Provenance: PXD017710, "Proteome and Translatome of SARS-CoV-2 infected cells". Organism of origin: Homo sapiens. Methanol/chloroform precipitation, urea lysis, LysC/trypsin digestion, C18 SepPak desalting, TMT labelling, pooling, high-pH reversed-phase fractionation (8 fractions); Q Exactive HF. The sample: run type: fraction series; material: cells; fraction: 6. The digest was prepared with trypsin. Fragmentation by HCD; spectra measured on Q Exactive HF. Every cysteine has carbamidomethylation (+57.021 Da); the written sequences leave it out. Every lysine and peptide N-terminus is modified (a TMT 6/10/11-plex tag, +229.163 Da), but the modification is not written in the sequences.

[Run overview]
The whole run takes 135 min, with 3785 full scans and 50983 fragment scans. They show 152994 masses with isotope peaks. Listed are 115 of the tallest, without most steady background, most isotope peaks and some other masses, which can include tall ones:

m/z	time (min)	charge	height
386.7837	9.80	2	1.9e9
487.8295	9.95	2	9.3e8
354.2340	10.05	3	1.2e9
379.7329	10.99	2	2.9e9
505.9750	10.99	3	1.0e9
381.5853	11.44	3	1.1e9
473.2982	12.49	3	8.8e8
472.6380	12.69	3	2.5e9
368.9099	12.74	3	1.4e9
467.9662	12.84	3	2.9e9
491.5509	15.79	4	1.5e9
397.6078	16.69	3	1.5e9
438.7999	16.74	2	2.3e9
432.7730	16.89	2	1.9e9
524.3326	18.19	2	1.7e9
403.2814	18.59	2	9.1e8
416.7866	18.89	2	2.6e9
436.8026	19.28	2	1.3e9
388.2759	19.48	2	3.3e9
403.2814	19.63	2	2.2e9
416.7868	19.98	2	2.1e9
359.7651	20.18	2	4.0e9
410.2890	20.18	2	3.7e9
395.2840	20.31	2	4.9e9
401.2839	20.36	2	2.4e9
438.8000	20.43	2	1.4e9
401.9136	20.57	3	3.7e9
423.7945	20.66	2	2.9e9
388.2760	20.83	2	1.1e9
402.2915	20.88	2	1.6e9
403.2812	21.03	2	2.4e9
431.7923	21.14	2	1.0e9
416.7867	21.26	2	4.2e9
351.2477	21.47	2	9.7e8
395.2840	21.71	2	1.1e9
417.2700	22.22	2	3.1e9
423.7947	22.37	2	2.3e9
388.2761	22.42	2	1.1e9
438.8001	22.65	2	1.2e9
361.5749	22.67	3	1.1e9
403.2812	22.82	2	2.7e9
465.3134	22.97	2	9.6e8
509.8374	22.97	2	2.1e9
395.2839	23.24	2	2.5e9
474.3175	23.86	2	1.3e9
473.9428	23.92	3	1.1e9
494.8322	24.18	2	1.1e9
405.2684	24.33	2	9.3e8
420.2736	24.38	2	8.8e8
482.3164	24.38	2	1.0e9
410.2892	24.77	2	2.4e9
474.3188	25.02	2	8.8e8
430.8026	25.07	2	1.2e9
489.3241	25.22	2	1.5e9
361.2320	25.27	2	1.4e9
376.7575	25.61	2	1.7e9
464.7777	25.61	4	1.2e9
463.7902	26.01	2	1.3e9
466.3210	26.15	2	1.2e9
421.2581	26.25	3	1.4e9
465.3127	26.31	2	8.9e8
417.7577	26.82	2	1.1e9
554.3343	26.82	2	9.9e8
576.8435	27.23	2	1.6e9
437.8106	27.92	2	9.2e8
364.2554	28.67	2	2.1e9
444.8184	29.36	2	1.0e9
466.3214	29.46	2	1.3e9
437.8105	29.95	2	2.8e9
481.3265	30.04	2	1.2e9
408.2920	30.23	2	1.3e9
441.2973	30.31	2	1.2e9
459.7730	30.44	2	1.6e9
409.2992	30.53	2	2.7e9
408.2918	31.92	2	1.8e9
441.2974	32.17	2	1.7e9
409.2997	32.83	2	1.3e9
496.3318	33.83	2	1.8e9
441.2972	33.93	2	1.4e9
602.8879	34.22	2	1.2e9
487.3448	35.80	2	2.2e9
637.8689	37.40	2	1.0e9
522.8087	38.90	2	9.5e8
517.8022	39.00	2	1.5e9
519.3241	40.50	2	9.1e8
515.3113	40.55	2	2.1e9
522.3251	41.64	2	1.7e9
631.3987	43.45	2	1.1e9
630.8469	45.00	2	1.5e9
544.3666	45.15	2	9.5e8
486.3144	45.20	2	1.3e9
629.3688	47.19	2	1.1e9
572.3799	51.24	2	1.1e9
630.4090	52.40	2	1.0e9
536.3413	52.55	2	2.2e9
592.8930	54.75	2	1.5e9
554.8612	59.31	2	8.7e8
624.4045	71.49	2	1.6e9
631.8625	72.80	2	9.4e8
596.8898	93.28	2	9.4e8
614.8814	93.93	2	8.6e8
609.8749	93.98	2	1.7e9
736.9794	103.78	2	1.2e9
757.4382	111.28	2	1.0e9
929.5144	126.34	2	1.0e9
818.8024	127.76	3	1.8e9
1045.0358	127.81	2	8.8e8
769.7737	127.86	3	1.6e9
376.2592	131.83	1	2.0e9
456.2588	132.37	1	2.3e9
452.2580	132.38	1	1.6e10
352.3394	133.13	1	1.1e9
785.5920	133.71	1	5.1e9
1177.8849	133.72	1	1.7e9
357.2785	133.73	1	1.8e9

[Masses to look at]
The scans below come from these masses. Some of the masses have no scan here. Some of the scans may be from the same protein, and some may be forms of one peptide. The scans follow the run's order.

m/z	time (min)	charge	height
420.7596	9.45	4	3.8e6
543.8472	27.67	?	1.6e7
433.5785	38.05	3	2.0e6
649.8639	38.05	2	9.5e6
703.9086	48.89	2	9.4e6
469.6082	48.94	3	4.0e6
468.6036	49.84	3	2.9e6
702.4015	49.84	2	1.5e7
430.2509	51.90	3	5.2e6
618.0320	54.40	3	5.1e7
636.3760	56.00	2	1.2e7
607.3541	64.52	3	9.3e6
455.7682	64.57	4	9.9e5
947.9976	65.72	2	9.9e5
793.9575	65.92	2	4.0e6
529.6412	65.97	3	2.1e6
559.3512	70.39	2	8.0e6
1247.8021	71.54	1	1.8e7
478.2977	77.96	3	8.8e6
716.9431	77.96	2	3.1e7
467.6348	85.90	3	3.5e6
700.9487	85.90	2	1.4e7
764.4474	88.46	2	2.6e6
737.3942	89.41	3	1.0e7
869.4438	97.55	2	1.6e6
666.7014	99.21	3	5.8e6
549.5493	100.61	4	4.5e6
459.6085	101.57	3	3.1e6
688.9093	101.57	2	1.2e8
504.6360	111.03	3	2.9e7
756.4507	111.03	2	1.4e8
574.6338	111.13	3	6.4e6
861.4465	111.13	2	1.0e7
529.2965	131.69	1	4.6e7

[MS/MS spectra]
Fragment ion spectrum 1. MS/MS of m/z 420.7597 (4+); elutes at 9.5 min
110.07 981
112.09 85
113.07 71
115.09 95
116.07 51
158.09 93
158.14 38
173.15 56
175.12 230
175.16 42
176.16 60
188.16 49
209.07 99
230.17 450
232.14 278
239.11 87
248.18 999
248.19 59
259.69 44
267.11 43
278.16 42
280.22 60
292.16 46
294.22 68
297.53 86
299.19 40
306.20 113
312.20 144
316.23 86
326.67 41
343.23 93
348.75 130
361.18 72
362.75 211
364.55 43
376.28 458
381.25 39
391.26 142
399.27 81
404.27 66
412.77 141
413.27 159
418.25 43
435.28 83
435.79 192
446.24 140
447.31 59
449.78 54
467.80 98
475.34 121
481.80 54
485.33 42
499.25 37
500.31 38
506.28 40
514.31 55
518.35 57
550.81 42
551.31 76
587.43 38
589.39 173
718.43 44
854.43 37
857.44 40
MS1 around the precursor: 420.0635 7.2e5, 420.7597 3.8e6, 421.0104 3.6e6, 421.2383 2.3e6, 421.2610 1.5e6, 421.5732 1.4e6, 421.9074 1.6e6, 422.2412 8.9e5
Best candidate: KHTHENVK (99%)
From: Cordon-bleu protein-like 1 (COBLL1, Q53SF7)
What each peak is: 110.07 [imm H], 230.17 [cleaved tag], 294.22 [b1 2+], 362.75 [b2 2+], 364.55 [b5 3+], 376.28 [y1], 404.27 [b3-H2O 2+], 413.27 [b3 2+], 475.34 [y2], 481.80 [b4 2+], 587.43 [b1], 589.39 [y3], 718.43 [y4]

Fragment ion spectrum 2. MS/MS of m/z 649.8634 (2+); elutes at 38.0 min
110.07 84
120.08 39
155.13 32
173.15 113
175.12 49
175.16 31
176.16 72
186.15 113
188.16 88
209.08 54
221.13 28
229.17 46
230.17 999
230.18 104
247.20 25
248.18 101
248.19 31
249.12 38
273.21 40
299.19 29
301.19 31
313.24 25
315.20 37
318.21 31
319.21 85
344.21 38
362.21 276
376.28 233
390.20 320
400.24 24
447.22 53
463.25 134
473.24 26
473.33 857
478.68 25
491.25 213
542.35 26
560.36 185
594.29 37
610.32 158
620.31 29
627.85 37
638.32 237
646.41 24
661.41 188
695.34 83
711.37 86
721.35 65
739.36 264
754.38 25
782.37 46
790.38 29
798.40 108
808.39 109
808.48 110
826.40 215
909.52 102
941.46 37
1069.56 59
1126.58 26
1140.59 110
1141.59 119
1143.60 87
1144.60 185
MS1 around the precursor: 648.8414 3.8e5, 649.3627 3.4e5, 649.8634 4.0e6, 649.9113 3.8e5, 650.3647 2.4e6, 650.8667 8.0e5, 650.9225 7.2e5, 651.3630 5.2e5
Best candidate: CTFTSPK (99%)
From: Protein wntless homolog (WLS, Q5T9L3)
What each peak is: 120.08 [imm F], 221.13 [int TF-CO], 230.17 [cleaved tag], 249.12 [int TF], 362.21 [a1], 376.28 [y1], 390.20 [b1], 463.25 [a2], 473.24 [b2-H2O], 473.33 [y2], 491.25 [b2], 542.35 [y3-H2O], 560.36 [y3], 610.32 [a3], 620.31 [b3-H2O], 638.32 [b3], 661.41 [y4], 711.37 [a4], 721.35 [b4-H2O], 739.36 [b4], 798.40 [a5], 808.39 [b5-H2O], 808.48 [y5], 826.40 [b5], 909.52 [y6]

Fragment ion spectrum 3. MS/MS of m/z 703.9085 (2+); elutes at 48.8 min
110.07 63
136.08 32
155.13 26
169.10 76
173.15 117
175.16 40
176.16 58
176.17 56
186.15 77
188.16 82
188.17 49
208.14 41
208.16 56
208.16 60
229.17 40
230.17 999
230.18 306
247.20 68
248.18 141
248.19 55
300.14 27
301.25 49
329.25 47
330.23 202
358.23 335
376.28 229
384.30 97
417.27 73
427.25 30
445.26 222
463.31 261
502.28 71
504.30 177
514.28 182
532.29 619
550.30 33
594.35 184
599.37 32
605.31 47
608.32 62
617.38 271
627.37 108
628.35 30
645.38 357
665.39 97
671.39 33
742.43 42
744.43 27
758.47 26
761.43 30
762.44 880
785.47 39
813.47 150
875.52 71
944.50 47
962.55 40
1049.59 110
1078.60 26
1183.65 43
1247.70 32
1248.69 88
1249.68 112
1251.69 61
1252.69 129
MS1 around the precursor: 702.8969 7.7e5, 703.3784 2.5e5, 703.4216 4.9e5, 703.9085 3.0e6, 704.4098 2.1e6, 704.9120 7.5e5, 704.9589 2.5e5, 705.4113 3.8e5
Best candidate: QSSLPAMSK (99%)
From: Protein wntless homolog (WLS, Q5T9L3)
What each peak is: 169.10 [int PA], 230.17 [cleaved tag], 300.14 [int PAM], 330.23 [a1], 358.23 [b1], 376.28 [y1], 417.27 [a2], 427.25 [b2-H2O], 445.26 [b2], 463.31 [y2], 504.30 [a3], 514.28 [b3-H2O], 532.29 [b3], 594.35 [y3], 617.38 [a4], 627.37 [b4-H2O], 628.35 [b4-NH3], 645.38 [b4], 665.39 [y4], 742.43 [b5], 744.43 [y5-H2O], 762.44 [y5], 785.47 [a6], 813.47 [b6], 875.52 [y6], 944.50 [b7], 962.55 [y7], 1049.59 [y8]

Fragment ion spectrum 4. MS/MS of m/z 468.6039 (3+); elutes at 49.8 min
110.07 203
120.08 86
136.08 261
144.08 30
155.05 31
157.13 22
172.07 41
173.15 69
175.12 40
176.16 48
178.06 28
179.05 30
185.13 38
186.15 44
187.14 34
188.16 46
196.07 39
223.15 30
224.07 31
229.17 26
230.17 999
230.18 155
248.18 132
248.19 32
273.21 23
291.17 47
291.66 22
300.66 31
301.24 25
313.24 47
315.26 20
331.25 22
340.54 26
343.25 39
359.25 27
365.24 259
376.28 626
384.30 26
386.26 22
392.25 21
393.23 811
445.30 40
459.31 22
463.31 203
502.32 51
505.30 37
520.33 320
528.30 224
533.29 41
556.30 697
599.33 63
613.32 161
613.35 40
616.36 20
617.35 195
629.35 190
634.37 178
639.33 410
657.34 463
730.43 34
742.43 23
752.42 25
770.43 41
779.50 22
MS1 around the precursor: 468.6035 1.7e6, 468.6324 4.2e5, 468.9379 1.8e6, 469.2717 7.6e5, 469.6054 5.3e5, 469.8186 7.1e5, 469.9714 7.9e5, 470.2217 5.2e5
Best candidate: YYTLNGSK (99%)
From: Very long-chain specific acyl-CoA dehydrogenase, mitochondrial (ACADVL, P49748)
What each peak is: 136.08 [imm Y], 144.08 [int NG-CO], 172.07 [int NG], 223.15 [y2-H2O 2+], 230.17 [cleaved tag], 359.25 [y1-NH3], 365.24 [a1], 376.28 [y1], 393.23 [b1], 445.30 [y2-H2O], 463.31 [y2], 502.32 [y3-H2O], 520.33 [y3], 528.30 [a2], 556.30 [b2], 616.36 [y4-H2O], 617.35 [y4-NH3], 629.35 [a3], 634.37 [y4], 639.33 [b3-H2O], 657.34 [b3], 730.43 [y5-NH3], 742.43 [a4], 752.42 [b4-H2O], 770.43 [b4]

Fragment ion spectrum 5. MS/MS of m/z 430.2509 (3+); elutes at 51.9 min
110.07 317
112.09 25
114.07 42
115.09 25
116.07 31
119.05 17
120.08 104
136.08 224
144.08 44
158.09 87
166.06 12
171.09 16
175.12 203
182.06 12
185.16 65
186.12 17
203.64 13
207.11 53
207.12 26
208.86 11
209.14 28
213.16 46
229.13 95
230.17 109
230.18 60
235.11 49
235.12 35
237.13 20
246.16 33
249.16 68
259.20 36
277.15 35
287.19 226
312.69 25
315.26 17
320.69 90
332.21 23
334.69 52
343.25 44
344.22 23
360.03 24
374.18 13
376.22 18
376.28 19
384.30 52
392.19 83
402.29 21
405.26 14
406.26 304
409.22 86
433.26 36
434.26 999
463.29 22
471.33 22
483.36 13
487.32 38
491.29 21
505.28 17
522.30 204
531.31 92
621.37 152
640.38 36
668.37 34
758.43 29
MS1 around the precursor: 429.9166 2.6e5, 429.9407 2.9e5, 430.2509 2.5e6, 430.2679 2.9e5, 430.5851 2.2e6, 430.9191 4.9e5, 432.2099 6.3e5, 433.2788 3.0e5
Best candidate: GFPHVIYAR (99%)
From: Mothers against decapentaplegic homolog 4 (SMAD4, Q13485)
What each peak is: 110.07 [imm H], 112.09 [imm R-NH3], 120.08 [imm F], 136.08 [imm Y], 158.09 [y1-NH3], 175.12 [y1], 185.16 [int VI-CO], 207.11 [int YA-CO], 207.12 [int PH-CO], 209.14 [int HV-CO], 213.16 [int VI], 229.13 [y2-NH3], 230.17 [cleaved tag], 235.11 [int YA], 235.12 [int PH], 237.13 [int HV], 246.16 [y2], 249.16 [int IY-CO], 259.20 [a1], 277.15 [int IY], 287.19 [b1], 334.69 [b4 2+], 376.22 [int VIY], 392.19 [y3-NH3], 406.26 [a2], 409.22 [y3], 434.26 [b2], 505.28 [y4-NH3], 522.30 [y4], 531.31 [b3], 621.37 [y5], 640.38 [a4], 668.37 [b4], 758.43 [y6]

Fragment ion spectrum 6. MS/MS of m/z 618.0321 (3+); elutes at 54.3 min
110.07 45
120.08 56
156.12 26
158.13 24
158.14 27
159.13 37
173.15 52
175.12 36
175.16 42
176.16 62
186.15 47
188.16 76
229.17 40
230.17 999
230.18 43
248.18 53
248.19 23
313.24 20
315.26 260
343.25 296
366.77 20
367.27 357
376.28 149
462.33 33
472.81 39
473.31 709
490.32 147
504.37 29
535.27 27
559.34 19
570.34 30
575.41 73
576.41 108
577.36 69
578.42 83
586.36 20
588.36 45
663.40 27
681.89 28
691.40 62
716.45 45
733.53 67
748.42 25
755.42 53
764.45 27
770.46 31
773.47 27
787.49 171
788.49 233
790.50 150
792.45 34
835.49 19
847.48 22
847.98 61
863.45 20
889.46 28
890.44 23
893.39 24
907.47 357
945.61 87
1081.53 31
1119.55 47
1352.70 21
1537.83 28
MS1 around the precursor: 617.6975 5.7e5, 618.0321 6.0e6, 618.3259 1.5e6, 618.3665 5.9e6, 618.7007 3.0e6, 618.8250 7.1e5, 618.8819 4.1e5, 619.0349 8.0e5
Best candidate: IFSNTDPDKK (99%)
From: Endoribonuclease LACTB2 (LACTB2, Q53H82)
What each peak is: 120.08 [imm F], 230.17 [cleaved tag], 315.26 [a1], 343.25 [b1], 367.27 [y2 2+], 376.28 [y1], 462.33 [a2], 473.31 [y4 2+], 490.32 [b2], 559.34 [b3-H2O], 570.34 [int PDK], 577.36 [b3], 663.40 [a4], 681.89 [y8 2+], 691.40 [b4], 733.53 [y2], 755.42 [y9 2+], 764.45 [a5], 792.45 [b5], 889.46 [b6-H2O], 890.44 [b6-NH3], 907.47 [b6], 945.61 [y4], 1119.55 [b8]

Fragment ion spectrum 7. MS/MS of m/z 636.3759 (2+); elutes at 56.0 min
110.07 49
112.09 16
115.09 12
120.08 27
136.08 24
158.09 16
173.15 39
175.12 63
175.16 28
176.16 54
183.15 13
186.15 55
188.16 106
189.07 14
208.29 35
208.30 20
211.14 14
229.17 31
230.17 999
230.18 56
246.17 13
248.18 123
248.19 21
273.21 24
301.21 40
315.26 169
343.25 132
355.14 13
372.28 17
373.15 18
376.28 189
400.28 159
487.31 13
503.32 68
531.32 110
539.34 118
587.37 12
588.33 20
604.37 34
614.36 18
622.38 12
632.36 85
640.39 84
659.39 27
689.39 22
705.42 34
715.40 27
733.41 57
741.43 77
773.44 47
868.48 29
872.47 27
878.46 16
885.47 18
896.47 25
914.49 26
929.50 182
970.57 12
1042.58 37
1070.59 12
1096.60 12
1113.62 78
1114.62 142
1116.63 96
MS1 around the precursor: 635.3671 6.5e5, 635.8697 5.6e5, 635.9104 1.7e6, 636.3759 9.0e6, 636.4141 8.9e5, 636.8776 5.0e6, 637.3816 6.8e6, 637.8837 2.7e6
Best candidate: IGMTTYK (99%)
From: Cordon-bleu protein-like 1 (COBLL1, Q53SF7)
What each peak is: 136.08 [imm Y], 230.17 [cleaved tag], 315.26 [a1], 343.25 [b1], 372.28 [a2], 376.28 [y1], 400.28 [b2], 503.32 [a3], 531.32 [b3], 539.34 [y2], 604.37 [a4], 614.36 [b4-H2O], 622.38 [y3-H2O], 632.36 [b4], 640.39 [y3], 705.42 [a5], 715.40 [b5-H2O], 733.41 [b5], 741.43 [y4], 868.48 [a6], 872.47 [y5], 878.46 [b6-H2O], 896.47 [b6], 929.50 [y6]
Likely interfering peptide: AVSTANPLLR (2+, m/z 635.89): 175.12 [y1], 487.31 [b3], 659.39 [b5], 773.44 [b6], 970.57 [y9]

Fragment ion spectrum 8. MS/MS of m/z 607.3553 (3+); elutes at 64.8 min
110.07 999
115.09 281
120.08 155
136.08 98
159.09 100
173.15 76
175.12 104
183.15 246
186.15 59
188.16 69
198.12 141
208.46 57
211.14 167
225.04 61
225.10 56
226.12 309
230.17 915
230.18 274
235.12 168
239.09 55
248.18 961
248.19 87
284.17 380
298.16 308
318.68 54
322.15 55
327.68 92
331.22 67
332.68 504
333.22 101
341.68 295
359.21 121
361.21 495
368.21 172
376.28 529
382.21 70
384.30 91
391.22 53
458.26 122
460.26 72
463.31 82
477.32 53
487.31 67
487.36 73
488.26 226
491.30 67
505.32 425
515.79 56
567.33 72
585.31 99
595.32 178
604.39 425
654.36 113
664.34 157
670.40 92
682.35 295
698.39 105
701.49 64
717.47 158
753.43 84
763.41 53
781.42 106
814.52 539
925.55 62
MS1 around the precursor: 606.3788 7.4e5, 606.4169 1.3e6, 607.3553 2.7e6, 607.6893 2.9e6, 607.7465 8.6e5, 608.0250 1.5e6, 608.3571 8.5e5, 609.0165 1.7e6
Best candidate: MPHSVPQPLVEK (99%)
From: Cordon-bleu protein-like 1 (COBLL1, Q53SF7)
What each peak is: 110.07 [imm H], 183.15 [int PL-CO], 198.12 [int PQ-CO], 211.14 [int PL], 225.10 [int HS], 226.12 [int PQ], 230.17 [cleaved tag], 235.12 [int PH], 298.16 [b3 2+], 322.15 [int PHS], 332.68 [b4-H2O 2+], 333.22 [a1], 341.68 [b4 2+], 361.21 [b1], 376.28 [y1], 382.21 [b5-H2O 2+], 391.22 [b5 2+], 458.26 [b2], 487.31 [y2-H2O], 505.32 [y2], 567.33 [a3], 595.32 [b3], 604.39 [y3], 654.36 [a4], 664.34 [b4-H2O], 682.35 [b4], 717.47 [y4], 753.43 [a5], 763.41 [b5-H2O], 781.42 [b5], 814.52 [y5], 925.55 [y6-NH3]

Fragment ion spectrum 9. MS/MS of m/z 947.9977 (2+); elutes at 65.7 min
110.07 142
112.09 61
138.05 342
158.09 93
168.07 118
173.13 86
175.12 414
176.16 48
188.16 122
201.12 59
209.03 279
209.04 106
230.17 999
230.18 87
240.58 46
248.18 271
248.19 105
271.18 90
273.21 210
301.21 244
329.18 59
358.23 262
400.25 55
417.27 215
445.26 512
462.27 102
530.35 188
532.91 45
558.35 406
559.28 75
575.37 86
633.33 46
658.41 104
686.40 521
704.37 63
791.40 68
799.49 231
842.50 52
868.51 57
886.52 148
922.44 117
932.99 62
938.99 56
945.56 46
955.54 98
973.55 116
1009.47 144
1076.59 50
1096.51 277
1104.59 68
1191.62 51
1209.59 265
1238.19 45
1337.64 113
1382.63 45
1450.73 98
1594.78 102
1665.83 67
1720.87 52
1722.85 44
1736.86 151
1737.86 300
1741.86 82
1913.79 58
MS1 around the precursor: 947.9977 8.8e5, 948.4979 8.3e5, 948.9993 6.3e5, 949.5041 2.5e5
Best candidate: AGSLQLSSMSAGNSSLR (99%)
From: Cordon-bleu protein-like 1 (COBLL1, Q53SF7)
What each peak is: 112.09 [imm R-NH3], 158.09 [y1-NH3], 173.13 [int SL-CO], 175.12 [y1], 201.12 [int SL], 230.17 [cleaved tag], 271.18 [y2-NH3], 273.21 [a1], 301.21 [b1], 329.18 [int SLQ], 358.23 [b2], 417.27 [a3], 445.26 [b3], 462.27 [y4], 530.35 [a4], 558.35 [b4], 559.28 [y5-NH3], 633.33 [y6], 658.41 [a5], 686.40 [b5], 704.37 [y7], 791.40 [y8], 799.49 [b6], 868.51 [b7-H2O], 886.52 [b7], 922.44 [y9], 938.99 [p-H2O 2+], 945.56 [a8], 955.54 [b8-H2O], 973.55 [b8], 1009.47 [y10], 1076.59 [a9], 1096.51 [y11], 1104.59 [b9], 1191.62 [b10], 1209.59 [y12], 1337.64 [y13], 1450.73 [y14], 1594.78 [y16], 1720.87 [b16]

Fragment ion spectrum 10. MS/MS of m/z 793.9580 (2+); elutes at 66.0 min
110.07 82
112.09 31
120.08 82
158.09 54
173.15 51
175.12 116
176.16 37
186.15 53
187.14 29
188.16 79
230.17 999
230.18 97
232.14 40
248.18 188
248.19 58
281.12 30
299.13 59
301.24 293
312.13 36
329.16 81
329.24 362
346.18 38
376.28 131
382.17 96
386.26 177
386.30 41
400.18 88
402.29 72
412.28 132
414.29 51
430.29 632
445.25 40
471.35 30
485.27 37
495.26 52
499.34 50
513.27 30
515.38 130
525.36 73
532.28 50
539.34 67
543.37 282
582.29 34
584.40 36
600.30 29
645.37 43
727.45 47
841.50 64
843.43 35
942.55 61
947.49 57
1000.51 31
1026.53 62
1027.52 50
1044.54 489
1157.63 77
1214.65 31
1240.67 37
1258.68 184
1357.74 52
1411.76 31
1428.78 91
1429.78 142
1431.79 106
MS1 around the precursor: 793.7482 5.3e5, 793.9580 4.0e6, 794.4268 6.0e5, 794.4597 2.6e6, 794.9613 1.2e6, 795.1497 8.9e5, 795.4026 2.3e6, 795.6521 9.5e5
Best candidate: VTIPSNTISVNGR (99%)
From: Cordon-bleu protein-like 1 (COBLL1, Q53SF7)
What each peak is: 112.09 [imm R-NH3], 158.09 [y1-NH3], 175.12 [y1], 230.17 [cleaved tag], 232.14 [y2], 281.12 [int PSN-H2O], 299.13 [int PSN], 301.24 [a1], 329.16 [y3-NH3], 329.24 [b1], 346.18 [y3], 400.18 [int PSNT], 402.29 [a2], 412.28 [b2-H2O], 430.29 [b2], 445.25 [y4], 513.27 [int PSNTI], 515.38 [a3], 525.36 [b3-H2O], 532.28 [y5], 543.37 [b3], 600.30 [int PSNTIS], 645.37 [y6], 727.45 [b5], 841.50 [b6], 843.43 [y8-NH3], 942.55 [b7], 947.49 [y9], 1026.53 [y10-H2O], 1027.52 [y10-NH3], 1044.54 [y10], 1157.63 [y11], 1240.67 [y12-H2O], 1258.68 [y12]

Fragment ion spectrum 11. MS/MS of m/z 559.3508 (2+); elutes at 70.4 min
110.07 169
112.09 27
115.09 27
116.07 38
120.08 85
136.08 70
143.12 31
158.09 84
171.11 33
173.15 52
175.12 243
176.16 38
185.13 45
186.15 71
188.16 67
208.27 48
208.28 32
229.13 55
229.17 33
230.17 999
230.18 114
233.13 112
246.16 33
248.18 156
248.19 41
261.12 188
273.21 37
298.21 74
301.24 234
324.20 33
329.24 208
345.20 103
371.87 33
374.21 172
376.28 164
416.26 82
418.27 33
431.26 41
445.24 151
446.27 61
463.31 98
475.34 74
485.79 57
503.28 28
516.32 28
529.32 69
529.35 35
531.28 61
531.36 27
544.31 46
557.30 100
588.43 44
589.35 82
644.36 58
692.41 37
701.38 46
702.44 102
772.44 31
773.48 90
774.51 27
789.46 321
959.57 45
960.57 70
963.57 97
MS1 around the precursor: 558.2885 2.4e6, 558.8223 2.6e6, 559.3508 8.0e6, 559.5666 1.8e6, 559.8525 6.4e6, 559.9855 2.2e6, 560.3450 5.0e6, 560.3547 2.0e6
Best candidate: VPYLAVAR (99%)
From: DNA ligase 1 (LIG1, P18858)
What each peak is: 112.09 [imm R-NH3], 136.08 [imm Y], 158.09 [y1-NH3], 175.12 [y1], 229.13 [y2-NH3], 230.17 [cleaved tag], 246.16 [y2], 301.24 [a1], 329.24 [b1], 374.21 [int PYL], 416.26 [y4], 445.24 [int PYLA], 529.35 [y5], 544.31 [int PYLAV], 589.35 [b3], 692.41 [y6], 702.44 [b4], 772.44 [y7-NH3], 773.48 [b5], 789.46 [y7]

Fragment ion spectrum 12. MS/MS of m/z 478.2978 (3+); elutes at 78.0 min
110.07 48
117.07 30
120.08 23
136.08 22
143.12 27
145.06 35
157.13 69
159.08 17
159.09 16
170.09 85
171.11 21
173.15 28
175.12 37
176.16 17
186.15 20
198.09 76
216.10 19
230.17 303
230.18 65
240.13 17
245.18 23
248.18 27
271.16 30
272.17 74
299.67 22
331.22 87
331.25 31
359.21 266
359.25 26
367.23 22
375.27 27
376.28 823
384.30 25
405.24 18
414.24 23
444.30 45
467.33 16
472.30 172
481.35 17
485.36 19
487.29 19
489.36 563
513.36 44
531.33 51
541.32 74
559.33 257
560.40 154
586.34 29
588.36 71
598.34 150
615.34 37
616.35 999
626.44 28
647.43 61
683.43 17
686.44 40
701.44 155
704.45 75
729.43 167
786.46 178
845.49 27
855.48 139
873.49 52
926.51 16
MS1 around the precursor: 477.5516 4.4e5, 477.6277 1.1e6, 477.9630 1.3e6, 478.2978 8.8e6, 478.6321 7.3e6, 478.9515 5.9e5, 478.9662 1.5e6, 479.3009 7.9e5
Best candidate: ELSGLGSALK (99%)
From: Very long-chain specific acyl-CoA dehydrogenase, mitochondrial (ACADVL, P49748)
What each peak is: 117.07 [int SG-CO], 143.12 [int GL-CO], 145.06 [int SG], 159.08 [int SA], 171.11 [int GL], 198.09 [int GSA-H2O], 216.10 [int GSA], 230.17 [cleaved tag], 245.18 [y2 2+], 331.22 [a1], 359.21 [b1], 359.25 [y1-NH3], 376.28 [y1], 444.30 [a2], 472.30 [b2], 489.36 [y2], 531.33 [a3], 541.32 [b3-H2O], 559.33 [b3], 560.40 [y3], 588.36 [a4], 598.34 [b4-H2O], 616.35 [b4], 647.43 [y4], 686.44 [y5-H2O], 701.44 [a5], 704.45 [y5], 729.43 [b5], 786.46 [b6], 845.49 [a7], 855.48 [b7-H2O], 873.49 [b7], 926.51 [b8-H2O]

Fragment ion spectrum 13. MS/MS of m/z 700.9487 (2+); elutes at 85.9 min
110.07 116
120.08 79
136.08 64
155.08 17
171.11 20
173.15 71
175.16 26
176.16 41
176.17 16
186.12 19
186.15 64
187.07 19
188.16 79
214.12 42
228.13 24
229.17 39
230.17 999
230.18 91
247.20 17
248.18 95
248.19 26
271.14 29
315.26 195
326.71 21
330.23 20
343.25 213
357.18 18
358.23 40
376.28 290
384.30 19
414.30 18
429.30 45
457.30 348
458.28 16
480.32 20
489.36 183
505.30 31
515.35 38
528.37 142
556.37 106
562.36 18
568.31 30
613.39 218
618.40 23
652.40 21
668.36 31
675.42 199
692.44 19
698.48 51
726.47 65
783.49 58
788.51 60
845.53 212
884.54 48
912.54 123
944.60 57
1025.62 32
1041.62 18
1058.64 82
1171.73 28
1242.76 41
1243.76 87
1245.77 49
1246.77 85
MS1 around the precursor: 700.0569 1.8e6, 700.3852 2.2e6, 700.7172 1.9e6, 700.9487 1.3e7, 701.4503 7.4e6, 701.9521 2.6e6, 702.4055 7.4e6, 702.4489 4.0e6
Best candidate: INVGIGEIK (99%)
From: Protein wntless homolog (WLS, Q5T9L3)
What each peak is: 171.11 [int GI], 186.12 [int NV-CO], 187.07 [int GE], 214.12 [int NV], 228.13 [int GIG], 230.17 [cleaved tag], 271.14 [int NVG], 315.26 [a1], 343.25 [b1], 357.18 [int GIGE], 376.28 [y1], 429.30 [a2], 457.30 [b2], 489.36 [y2], 528.37 [a3], 556.37 [b3], 613.39 [b4], 618.40 [y3], 675.42 [y4], 692.44 [p-NH3 2+], 698.48 [a5], 726.47 [b5], 783.49 [b6], 788.51 [y5], 845.53 [y6], 884.54 [a7], 912.54 [b7], 944.60 [y7], 1025.62 [b8], 1041.62 [y8-NH3], 1058.64 [y8]

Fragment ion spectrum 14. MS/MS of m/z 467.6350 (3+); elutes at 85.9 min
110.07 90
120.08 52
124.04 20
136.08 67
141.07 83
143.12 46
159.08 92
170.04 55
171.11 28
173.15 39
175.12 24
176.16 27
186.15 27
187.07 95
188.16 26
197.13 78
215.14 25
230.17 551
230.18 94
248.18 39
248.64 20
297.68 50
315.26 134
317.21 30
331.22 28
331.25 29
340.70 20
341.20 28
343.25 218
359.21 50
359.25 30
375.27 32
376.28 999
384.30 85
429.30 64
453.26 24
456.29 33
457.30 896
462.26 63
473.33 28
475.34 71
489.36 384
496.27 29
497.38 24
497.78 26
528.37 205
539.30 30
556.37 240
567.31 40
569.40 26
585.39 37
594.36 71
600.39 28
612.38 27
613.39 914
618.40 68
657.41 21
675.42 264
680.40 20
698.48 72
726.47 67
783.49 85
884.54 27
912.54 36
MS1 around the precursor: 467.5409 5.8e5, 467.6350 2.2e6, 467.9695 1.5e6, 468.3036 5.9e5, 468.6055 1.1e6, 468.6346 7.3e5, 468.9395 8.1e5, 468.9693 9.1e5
Same neutral mass as scan 13, at another charge and at about the same time. Recurring here: scan 13's b4, b5, b6, b7, y1, y2, y3 and y4.
Best candidate: INVGIGEIK (99%)
From: Protein wntless homolog (WLS, Q5T9L3)
What each peak is: 143.12 [int GI-CO], 159.08 [int GE-CO], 171.11 [int GI], 187.07 [int GE], 230.17 [cleaved tag], 315.26 [a1], 343.25 [b1], 359.25 [y1-NH3], 376.28 [y1], 429.30 [a2], 457.30 [b2], 489.36 [y2], 528.37 [a3], 556.37 [b3], 585.39 [a4], 600.39 [y3-H2O], 613.39 [b4], 618.40 [y3], 657.41 [y4-H2O], 675.42 [y4], 698.48 [a5], 726.47 [b5], 783.49 [b6], 884.54 [a7], 912.54 [b7]

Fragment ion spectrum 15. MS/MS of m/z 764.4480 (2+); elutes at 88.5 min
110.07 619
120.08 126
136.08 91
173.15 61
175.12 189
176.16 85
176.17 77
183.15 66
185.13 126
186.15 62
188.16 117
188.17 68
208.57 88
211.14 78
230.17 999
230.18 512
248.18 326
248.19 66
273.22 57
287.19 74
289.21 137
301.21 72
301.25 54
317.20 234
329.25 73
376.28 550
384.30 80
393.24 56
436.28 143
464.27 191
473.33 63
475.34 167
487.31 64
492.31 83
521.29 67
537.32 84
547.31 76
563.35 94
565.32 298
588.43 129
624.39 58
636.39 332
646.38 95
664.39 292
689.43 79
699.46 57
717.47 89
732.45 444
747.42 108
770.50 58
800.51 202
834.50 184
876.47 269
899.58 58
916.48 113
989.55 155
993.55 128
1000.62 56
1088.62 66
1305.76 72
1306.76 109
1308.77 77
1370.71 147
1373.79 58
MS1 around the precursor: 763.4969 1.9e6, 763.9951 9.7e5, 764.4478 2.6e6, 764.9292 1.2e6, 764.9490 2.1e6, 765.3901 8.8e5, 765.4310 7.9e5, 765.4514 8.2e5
Best candidate: SFTVM[Oxidation]ELVK (99%)
From: Endoribonuclease LACTB2 (LACTB2, Q53H82)
What each peak is: 120.08 [imm F], 230.17 [cleaved tag], 289.21 [a1], 317.20 [b1], 376.28 [y1], 436.28 [a2], 464.27 [b2], 475.34 [y2], 537.32 [a3], 547.31 [b3-H2O], 565.32 [b3], 588.43 [y3], 636.39 [a4], 646.38 [b4-H2O], 664.39 [b4], 699.46 [y4-H2O], 717.47 [y4], 732.45 [p-CH4SO 2+], 747.42 [b5-CH4SO], 800.51 [y5-CH4SO], 876.47 [b6-CH4SO], 899.58 [y6-CH4SO], 989.55 [b7-CH4SO], 1000.62 [y7-CH4SO], 1088.62 [b8-CH4SO]

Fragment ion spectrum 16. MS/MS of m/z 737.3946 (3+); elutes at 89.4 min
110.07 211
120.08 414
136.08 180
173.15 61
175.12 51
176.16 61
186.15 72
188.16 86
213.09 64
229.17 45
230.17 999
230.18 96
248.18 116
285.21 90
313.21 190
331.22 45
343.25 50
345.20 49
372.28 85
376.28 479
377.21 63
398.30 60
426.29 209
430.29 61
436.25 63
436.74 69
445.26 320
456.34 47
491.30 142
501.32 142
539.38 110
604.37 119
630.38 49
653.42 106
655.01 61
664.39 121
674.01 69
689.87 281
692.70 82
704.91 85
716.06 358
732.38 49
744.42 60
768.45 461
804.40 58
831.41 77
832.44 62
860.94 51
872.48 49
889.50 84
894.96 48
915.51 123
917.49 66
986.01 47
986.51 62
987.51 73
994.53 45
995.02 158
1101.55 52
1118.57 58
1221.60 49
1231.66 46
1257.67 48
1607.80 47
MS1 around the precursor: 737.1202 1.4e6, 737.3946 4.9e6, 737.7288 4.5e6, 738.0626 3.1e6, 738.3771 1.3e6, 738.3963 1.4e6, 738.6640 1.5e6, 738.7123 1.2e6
Best candidate: M[Oxidation]LLNDFLNDQNRDK (99%)
From: Hydroxymethylglutaryl-CoA synthase, cytoplasmic (HMGCS1, Q01581)
What each peak is: 120.08 [imm F], 230.17 [cleaved tag], 376.28 [y1], 377.21 [b1], 426.29 [b2-CH4SO], 436.25 [y5-H2O 2+], 436.74 [y5-NH3 2+], 445.26 [y5 2+], 491.30 [y2], 539.38 [b3-CH4SO], 630.38 [y3-NH3], 653.42 [b4-CH4SO], 689.87 [y9 2+], 716.06 [p-CH4SO 3+], 744.42 [y4-NH3], 768.45 [b5-CH4SO], 804.40 [y11 2+], 832.44 [b5], 860.94 [y12 2+], 872.48 [y5-NH3], 889.50 [y5], 915.51 [b6-CH4SO], 917.49 [y13 2+], 987.51 [y6-NH3], 1101.55 [y7-NH3], 1118.57 [y7], 1231.66 [y8], 1257.67 [b9-CH4SO], 1607.80 [y11]

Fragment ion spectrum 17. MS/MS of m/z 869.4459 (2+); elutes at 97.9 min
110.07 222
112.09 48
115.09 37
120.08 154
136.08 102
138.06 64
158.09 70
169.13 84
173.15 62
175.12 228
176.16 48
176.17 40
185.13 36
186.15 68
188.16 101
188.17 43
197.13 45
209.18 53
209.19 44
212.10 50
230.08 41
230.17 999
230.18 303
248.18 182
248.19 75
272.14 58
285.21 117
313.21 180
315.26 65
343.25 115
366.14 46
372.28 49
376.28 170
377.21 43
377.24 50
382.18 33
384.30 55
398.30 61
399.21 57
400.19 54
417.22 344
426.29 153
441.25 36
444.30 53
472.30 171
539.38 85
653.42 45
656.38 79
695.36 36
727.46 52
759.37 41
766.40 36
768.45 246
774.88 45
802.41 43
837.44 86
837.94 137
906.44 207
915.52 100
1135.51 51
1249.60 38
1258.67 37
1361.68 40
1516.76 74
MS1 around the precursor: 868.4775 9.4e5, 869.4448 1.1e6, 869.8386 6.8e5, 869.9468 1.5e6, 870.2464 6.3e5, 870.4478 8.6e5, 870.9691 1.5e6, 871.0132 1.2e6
Relative to scan 16, the neutral mass is about 472.28 Da lighter. Recurring here: scan 16's b1. Shifted by that mass: that scan's y5 to 417.22 (y3 here), y8 to 759.37 (y6 here), y11 to 1135.51 (y9 here).
Best candidate: M[Oxidation]LLNDFLNDQNR (99%)
From: Hydroxymethylglutaryl-CoA synthase, cytoplasmic (HMGCS1, Q01581)
What each peak is: 112.09 [imm R-NH3], 120.08 [imm F], 158.09 [y1-NH3], 175.12 [y1], 230.17 [cleaved tag], 272.14 [y2-NH3], 377.21 [b1], 399.21 [y3-H2O], 400.19 [y3-NH3], 417.22 [y3], 426.29 [b2-CH4SO], 539.38 [b3-CH4SO], 653.42 [b4-CH4SO], 759.37 [y6], 768.45 [b5-CH4SO], 837.44 [p-CH4SO 2+], 837.94 [p-CH4SO 2+ isotope], 906.44 [y7], 915.52 [b6-CH4SO], 1135.51 [y9], 1361.68 [y11]

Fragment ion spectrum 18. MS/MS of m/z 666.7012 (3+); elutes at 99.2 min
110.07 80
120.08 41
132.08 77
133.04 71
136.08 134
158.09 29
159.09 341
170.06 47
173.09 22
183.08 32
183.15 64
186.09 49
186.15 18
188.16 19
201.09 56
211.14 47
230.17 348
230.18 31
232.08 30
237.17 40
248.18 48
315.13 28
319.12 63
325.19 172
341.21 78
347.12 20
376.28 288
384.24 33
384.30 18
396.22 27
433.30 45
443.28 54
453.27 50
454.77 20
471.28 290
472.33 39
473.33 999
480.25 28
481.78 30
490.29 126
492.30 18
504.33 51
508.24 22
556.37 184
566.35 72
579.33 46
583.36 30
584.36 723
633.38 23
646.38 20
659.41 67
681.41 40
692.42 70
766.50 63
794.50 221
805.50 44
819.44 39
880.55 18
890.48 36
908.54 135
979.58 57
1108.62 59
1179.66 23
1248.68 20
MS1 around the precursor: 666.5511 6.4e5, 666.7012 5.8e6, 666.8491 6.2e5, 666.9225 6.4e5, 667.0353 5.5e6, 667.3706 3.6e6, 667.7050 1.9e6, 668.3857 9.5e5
Best candidate: PGSLPLNAEACWPK (99%)
From: Hydroxymethylglutaryl-CoA synthase, cytoplasmic (HMGCS1, Q01581)
What each peak is: 133.04 [imm C(cam)], 158.09 [int NA-CO], 159.09 [imm W], 173.09 [int AE-CO], 183.08 [int AE-H2O], 183.15 [int LP-CO], 186.09 [int NA], 201.09 [int AE], 211.14 [int LP], 230.17 [cleaved tag], 232.08 [int AC], 237.17 [y2 2+], 315.13 [int NAE], 319.12 [int CW-CO], 325.19 [int PLN], 347.12 [int CW], 376.28 [y1], 384.24 [b2], 396.22 [int PLNA], 443.28 [a3], 453.27 [b3-H2O], 471.28 [b3], 473.33 [y2], 556.37 [a4], 566.35 [b4-H2O], 584.36 [b4], 659.41 [y3], 681.41 [b5], 766.50 [a6], 794.50 [b6], 819.44 [y4], 880.55 [a7], 890.48 [y5], 908.54 [b7], 979.58 [b8], 1108.62 [b9], 1179.66 [b10]

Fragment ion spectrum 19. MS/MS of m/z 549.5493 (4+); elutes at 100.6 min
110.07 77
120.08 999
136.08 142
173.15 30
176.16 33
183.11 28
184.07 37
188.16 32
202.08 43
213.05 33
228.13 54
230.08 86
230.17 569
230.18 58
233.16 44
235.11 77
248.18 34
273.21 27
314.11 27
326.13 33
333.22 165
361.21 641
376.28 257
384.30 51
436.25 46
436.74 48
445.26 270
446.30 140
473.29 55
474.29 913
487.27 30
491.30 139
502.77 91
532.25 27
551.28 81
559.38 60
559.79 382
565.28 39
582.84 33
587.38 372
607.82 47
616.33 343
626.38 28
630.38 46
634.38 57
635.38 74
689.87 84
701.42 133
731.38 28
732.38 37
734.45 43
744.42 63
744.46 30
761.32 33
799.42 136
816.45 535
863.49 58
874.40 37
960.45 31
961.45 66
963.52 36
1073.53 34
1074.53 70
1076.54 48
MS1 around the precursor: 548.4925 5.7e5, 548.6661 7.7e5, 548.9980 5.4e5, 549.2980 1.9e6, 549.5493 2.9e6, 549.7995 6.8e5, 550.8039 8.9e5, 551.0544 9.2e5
Best candidate: MLLNDFLNDQNRDK at M+1 (99%)
From: Hydroxymethylglutaryl-CoA synthase, cytoplasmic (HMGCS1, Q01581)
What each peak is: 120.08 [imm F], 202.08 [int ND-CO], 228.13 [int LN], 230.08 [int ND], 230.17 [cleaved tag], 333.22 [a1], 361.21 [b1], 376.28 [y1], 436.25 [y5-H2O 2+], 436.74 [y5-NH3 2+], 445.26 [y5 2+], 446.30 [a2], 473.29 [y2-H2O], 474.29 [b2], 491.30 [y2], 502.77 [y6 2+], 551.28 [y7-NH3 2+], 559.38 [a3], 559.79 [y7 2+], 587.38 [b3], 607.82 [y8-NH3 2+], 616.33 [y8 2+], 630.38 [y3-NH3], 689.87 [y9 2+], 701.42 [b4], 744.42 [y4-NH3], 799.42 [b5-NH3], 816.45 [b5], 963.52 [b6]

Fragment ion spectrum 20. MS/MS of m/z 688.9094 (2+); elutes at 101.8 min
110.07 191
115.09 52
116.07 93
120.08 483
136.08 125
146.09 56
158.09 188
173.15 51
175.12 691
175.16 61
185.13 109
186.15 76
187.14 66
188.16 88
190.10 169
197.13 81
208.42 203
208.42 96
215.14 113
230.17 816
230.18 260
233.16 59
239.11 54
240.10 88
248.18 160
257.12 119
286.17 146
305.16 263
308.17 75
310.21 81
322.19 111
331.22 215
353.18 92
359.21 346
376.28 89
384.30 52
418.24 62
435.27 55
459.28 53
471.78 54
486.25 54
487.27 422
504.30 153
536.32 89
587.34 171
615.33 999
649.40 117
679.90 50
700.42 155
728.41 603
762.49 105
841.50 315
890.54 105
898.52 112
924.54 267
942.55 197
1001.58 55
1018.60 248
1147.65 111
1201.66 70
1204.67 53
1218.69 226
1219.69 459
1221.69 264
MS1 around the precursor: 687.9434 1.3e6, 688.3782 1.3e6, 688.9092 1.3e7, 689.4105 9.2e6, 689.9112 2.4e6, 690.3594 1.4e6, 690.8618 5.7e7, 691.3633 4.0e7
Best candidate: EQQILTLFR (99%)
From: Endoribonuclease LACTB2 (LACTB2, Q53H82)
What each peak is: 120.08 [imm F], 158.09 [y1-NH3], 175.12 [y1], 187.14 [int LT-CO], 197.13 [int LT-H2O], 215.14 [int LT], 230.17 [cleaved tag], 257.12 [int QQ], 305.16 [y2-NH3], 322.19 [y2], 331.22 [a1], 359.21 [b1], 418.24 [y3-NH3], 435.27 [y3], 459.28 [a2], 487.27 [b2], 536.32 [y4], 587.34 [a3], 615.33 [b3], 649.40 [y5], 679.90 [p-H2O 2+], 700.42 [a4], 728.41 [b4], 762.49 [y6], 841.50 [b5], 890.54 [y7], 924.54 [b6-H2O], 942.55 [b6], 1001.58 [y8-NH3], 1018.60 [y8]

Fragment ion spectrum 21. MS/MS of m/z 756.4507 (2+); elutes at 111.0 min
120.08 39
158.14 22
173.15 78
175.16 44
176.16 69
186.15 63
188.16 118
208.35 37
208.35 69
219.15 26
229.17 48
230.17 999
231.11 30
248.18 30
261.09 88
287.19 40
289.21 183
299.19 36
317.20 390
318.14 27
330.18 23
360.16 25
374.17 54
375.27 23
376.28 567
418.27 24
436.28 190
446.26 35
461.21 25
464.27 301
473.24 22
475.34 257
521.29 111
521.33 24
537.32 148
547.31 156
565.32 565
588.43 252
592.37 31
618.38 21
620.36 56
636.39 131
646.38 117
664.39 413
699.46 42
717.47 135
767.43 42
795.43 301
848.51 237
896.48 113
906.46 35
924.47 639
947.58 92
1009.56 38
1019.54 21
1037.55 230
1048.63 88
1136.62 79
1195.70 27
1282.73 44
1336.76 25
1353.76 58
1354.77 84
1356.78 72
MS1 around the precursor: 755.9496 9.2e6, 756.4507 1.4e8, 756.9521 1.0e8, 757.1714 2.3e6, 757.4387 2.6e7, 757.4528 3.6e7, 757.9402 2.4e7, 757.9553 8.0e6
Compared with scan 15, this peptide measures about 15.99 Da lighter. The peaks in common include that scan's b1, b2, b3, b4, y1, y2, y3 and y4.
Best candidate: SFTVMELVK (99%)
From: Endoribonuclease LACTB2 (LACTB2, Q53H82)
What each peak is: 120.08 [imm F], 230.17 [cleaved tag], 261.09 [int ME], 289.21 [a1], 317.20 [b1], 360.16 [int VME], 374.17 [int MEL], 376.28 [y1], 436.28 [a2], 446.26 [b2-H2O], 461.21 [int TVME], 464.27 [b2], 473.24 [int VMEL], 475.34 [y2], 537.32 [a3], 547.31 [b3-H2O], 565.32 [b3], 588.43 [y3], 636.39 [a4], 646.38 [b4-H2O], 664.39 [b4], 699.46 [y4-H2O], 717.47 [y4], 767.43 [a5], 795.43 [b5], 848.51 [y5], 896.48 [a6], 906.46 [b6-H2O], 924.47 [b6], 947.58 [y6], 1009.56 [a7], 1019.54 [b7-H2O], 1037.55 [b7], 1048.63 [y7], 1136.62 [b8], 1195.70 [y8]

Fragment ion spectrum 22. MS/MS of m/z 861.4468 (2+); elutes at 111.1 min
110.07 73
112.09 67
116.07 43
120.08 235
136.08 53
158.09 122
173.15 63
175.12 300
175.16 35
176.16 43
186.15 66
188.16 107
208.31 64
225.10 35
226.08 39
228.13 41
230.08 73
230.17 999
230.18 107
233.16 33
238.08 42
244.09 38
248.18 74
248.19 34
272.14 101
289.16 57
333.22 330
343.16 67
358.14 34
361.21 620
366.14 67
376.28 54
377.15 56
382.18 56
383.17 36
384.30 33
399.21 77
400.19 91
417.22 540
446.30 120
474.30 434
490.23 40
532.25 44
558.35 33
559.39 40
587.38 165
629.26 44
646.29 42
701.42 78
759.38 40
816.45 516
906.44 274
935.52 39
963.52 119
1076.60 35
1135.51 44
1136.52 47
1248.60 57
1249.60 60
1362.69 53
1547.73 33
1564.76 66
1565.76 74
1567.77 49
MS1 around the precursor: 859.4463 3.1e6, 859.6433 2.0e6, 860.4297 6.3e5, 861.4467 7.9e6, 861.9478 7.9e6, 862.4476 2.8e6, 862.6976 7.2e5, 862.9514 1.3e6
Compared with scan 17, this peptide measures about 16.00 Da lighter. The peaks in common include scan 17's y1, y3, y6, y7 and y9. Moved by the same mass: scan 17's b1 to 361.21.
Best candidate: MLLNDFLNDQNR (99%)
From: Hydroxymethylglutaryl-CoA synthase, cytoplasmic (HMGCS1, Q01581)
What each peak is: 112.09 [imm R-NH3], 120.08 [imm F], 158.09 [y1-NH3], 175.12 [y1], 228.13 [int LN], 230.08 [int ND], 230.17 [cleaved tag], 244.09 [int DQ], 272.14 [y2-NH3], 289.16 [y2], 333.22 [a1], 343.16 [int LND], 358.14 [int NDQ], 361.21 [b1], 377.15 [int NDF], 399.21 [y3-H2O], 400.19 [y3-NH3], 417.22 [y3], 446.30 [a2], 474.30 [b2], 490.23 [int LNDF], 532.25 [y4], 559.39 [a3], 587.38 [b3], 629.26 [y5-NH3], 646.29 [y5], 701.42 [b4], 759.38 [y6], 816.45 [b5], 906.44 [y7], 935.52 [a6], 963.52 [b6], 1076.60 [b7], 1135.51 [y9], 1136.52 [y9 isotope], 1248.60 [y10], 1249.60 [y10 isotope]

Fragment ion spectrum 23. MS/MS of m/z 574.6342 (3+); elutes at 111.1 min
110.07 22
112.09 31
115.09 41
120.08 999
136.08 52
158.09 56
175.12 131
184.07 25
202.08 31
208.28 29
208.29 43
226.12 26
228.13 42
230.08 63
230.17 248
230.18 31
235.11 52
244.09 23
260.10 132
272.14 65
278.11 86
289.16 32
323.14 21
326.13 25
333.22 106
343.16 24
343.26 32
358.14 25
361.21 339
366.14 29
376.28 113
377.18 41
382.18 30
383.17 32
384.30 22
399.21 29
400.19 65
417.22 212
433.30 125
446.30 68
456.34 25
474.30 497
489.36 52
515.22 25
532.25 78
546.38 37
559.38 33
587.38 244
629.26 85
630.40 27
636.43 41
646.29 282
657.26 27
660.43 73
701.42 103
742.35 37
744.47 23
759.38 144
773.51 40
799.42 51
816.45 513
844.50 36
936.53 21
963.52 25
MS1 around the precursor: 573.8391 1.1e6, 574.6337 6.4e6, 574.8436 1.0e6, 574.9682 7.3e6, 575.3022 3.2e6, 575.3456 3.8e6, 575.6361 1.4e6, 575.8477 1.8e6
The same neutral mass as scan 22, at another charge and at about the same time. Shared peaks include that scan's b5, b6, y1, y2, y3, y4, y5 and y6.
Best candidate: MLLNDFLNDQNR (99%)
From: Hydroxymethylglutaryl-CoA synthase, cytoplasmic (HMGCS1, Q01581)
What each peak is: 112.09 [imm R-NH3], 120.08 [imm F], 158.09 [y1-NH3], 175.12 [y1], 202.08 [int ND-CO], 228.13 [int LN], 230.08 [int ND], 230.17 [cleaved tag], 244.09 [int DQ], 272.14 [y2-NH3], 289.16 [y2], 333.22 [a1], 343.16 [int LND], 358.14 [int NDQ], 361.21 [b1], 399.21 [y3-H2O], 400.19 [y3-NH3], 417.22 [y3], 446.30 [a2], 474.30 [b2], 515.22 [y4-NH3], 532.25 [y4], 559.38 [a3], 587.38 [b3], 629.26 [y5-NH3], 646.29 [y5], 701.42 [b4], 742.35 [y6-NH3], 759.38 [y6], 799.42 [b5-NH3], 816.45 [b5], 963.52 [b6]

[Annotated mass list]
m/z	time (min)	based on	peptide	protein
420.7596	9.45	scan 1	KHTHENVK	COBLL1
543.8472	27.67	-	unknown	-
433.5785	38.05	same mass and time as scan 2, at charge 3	CTFTSPK	WLS
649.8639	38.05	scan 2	CTFTSPK	WLS
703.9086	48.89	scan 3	QSSLPAMSK	WLS
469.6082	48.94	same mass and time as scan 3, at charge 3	QSSLPAMSK	WLS
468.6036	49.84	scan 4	YYTLNGSK	ACADVL
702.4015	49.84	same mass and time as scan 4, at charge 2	YYTLNGSK	ACADVL
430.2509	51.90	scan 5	GFPHVIYAR	SMAD4
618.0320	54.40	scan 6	IFSNTDPDKK	LACTB2
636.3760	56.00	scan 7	IGMTTYK	COBLL1
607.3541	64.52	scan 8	MPHSVPQPLVEK	COBLL1
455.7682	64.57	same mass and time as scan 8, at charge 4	MPHSVPQPLVEK	COBLL1
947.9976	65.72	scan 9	AGSLQLSSMSAGNSSLR	COBLL1
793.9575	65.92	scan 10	VTIPSNTISVNGR	COBLL1
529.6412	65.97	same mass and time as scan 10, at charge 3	VTIPSNTISVNGR	COBLL1
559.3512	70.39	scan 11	VPYLAVAR	LIG1
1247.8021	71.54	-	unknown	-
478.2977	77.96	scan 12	ELSGLGSALK	ACADVL
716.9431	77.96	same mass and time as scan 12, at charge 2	ELSGLGSALK	ACADVL
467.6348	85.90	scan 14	INVGIGEIK	WLS
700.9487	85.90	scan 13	INVGIGEIK	WLS
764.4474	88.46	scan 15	SFTVM[Oxidation]ELVK	LACTB2
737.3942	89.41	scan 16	M[Oxidation]LLNDFLNDQNRDK	HMGCS1
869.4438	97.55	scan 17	M[Oxidation]LLNDFLNDQNR	HMGCS1
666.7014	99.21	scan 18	PGSLPLNAEACWPK	HMGCS1
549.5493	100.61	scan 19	MLLNDFLNDQNRDK at M+1	HMGCS1
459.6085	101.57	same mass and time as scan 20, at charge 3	EQQILTLFR	LACTB2
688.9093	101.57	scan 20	EQQILTLFR	LACTB2
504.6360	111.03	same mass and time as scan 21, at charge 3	SFTVMELVK	LACTB2
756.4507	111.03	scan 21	SFTVMELVK	LACTB2
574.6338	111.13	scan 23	MLLNDFLNDQNR	HMGCS1
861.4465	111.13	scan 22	MLLNDFLNDQNR	HMGCS1
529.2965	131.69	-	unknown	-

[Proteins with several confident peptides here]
- Scans 1, 7, 8, 9 and 10: 5 peptides of Cordon-bleu protein-like 1 (COBLL1, Q53SF7). These scans cover residues 342-358, 729-735, 767-774, 922-933 and 1101-1113 of its 1128 residues.
- Scans 2, 3, 13 and 14: 3 peptides of Protein wntless homolog (WLS, Q5T9L3). These scans cover residues 162-168, 209-217 and 411-419 of its 541 residues.
- Scans 4 and 12: 2 peptides of Very long-chain specific acyl-CoA dehydrogenase, mitochondrial (ACADVL, P49748). These scans cover residues 240-247 and 483-492 of its 655 residues.
- Scans 6, 15, 20 and 21: 3 peptides of Endoribonuclease LACTB2 (LACTB2, Q53H82). These scans cover residues 221-229, 235-243 and 274-283 of its 288 residues.
- Scans 16, 17, 18, 19, 22 and 23: 3 peptides of Hydroxymethylglutaryl-CoA synthase, cytoplasmic (HMGCS1, Q01581). These scans cover residues 2-15 and 278-291 of its 520 residues.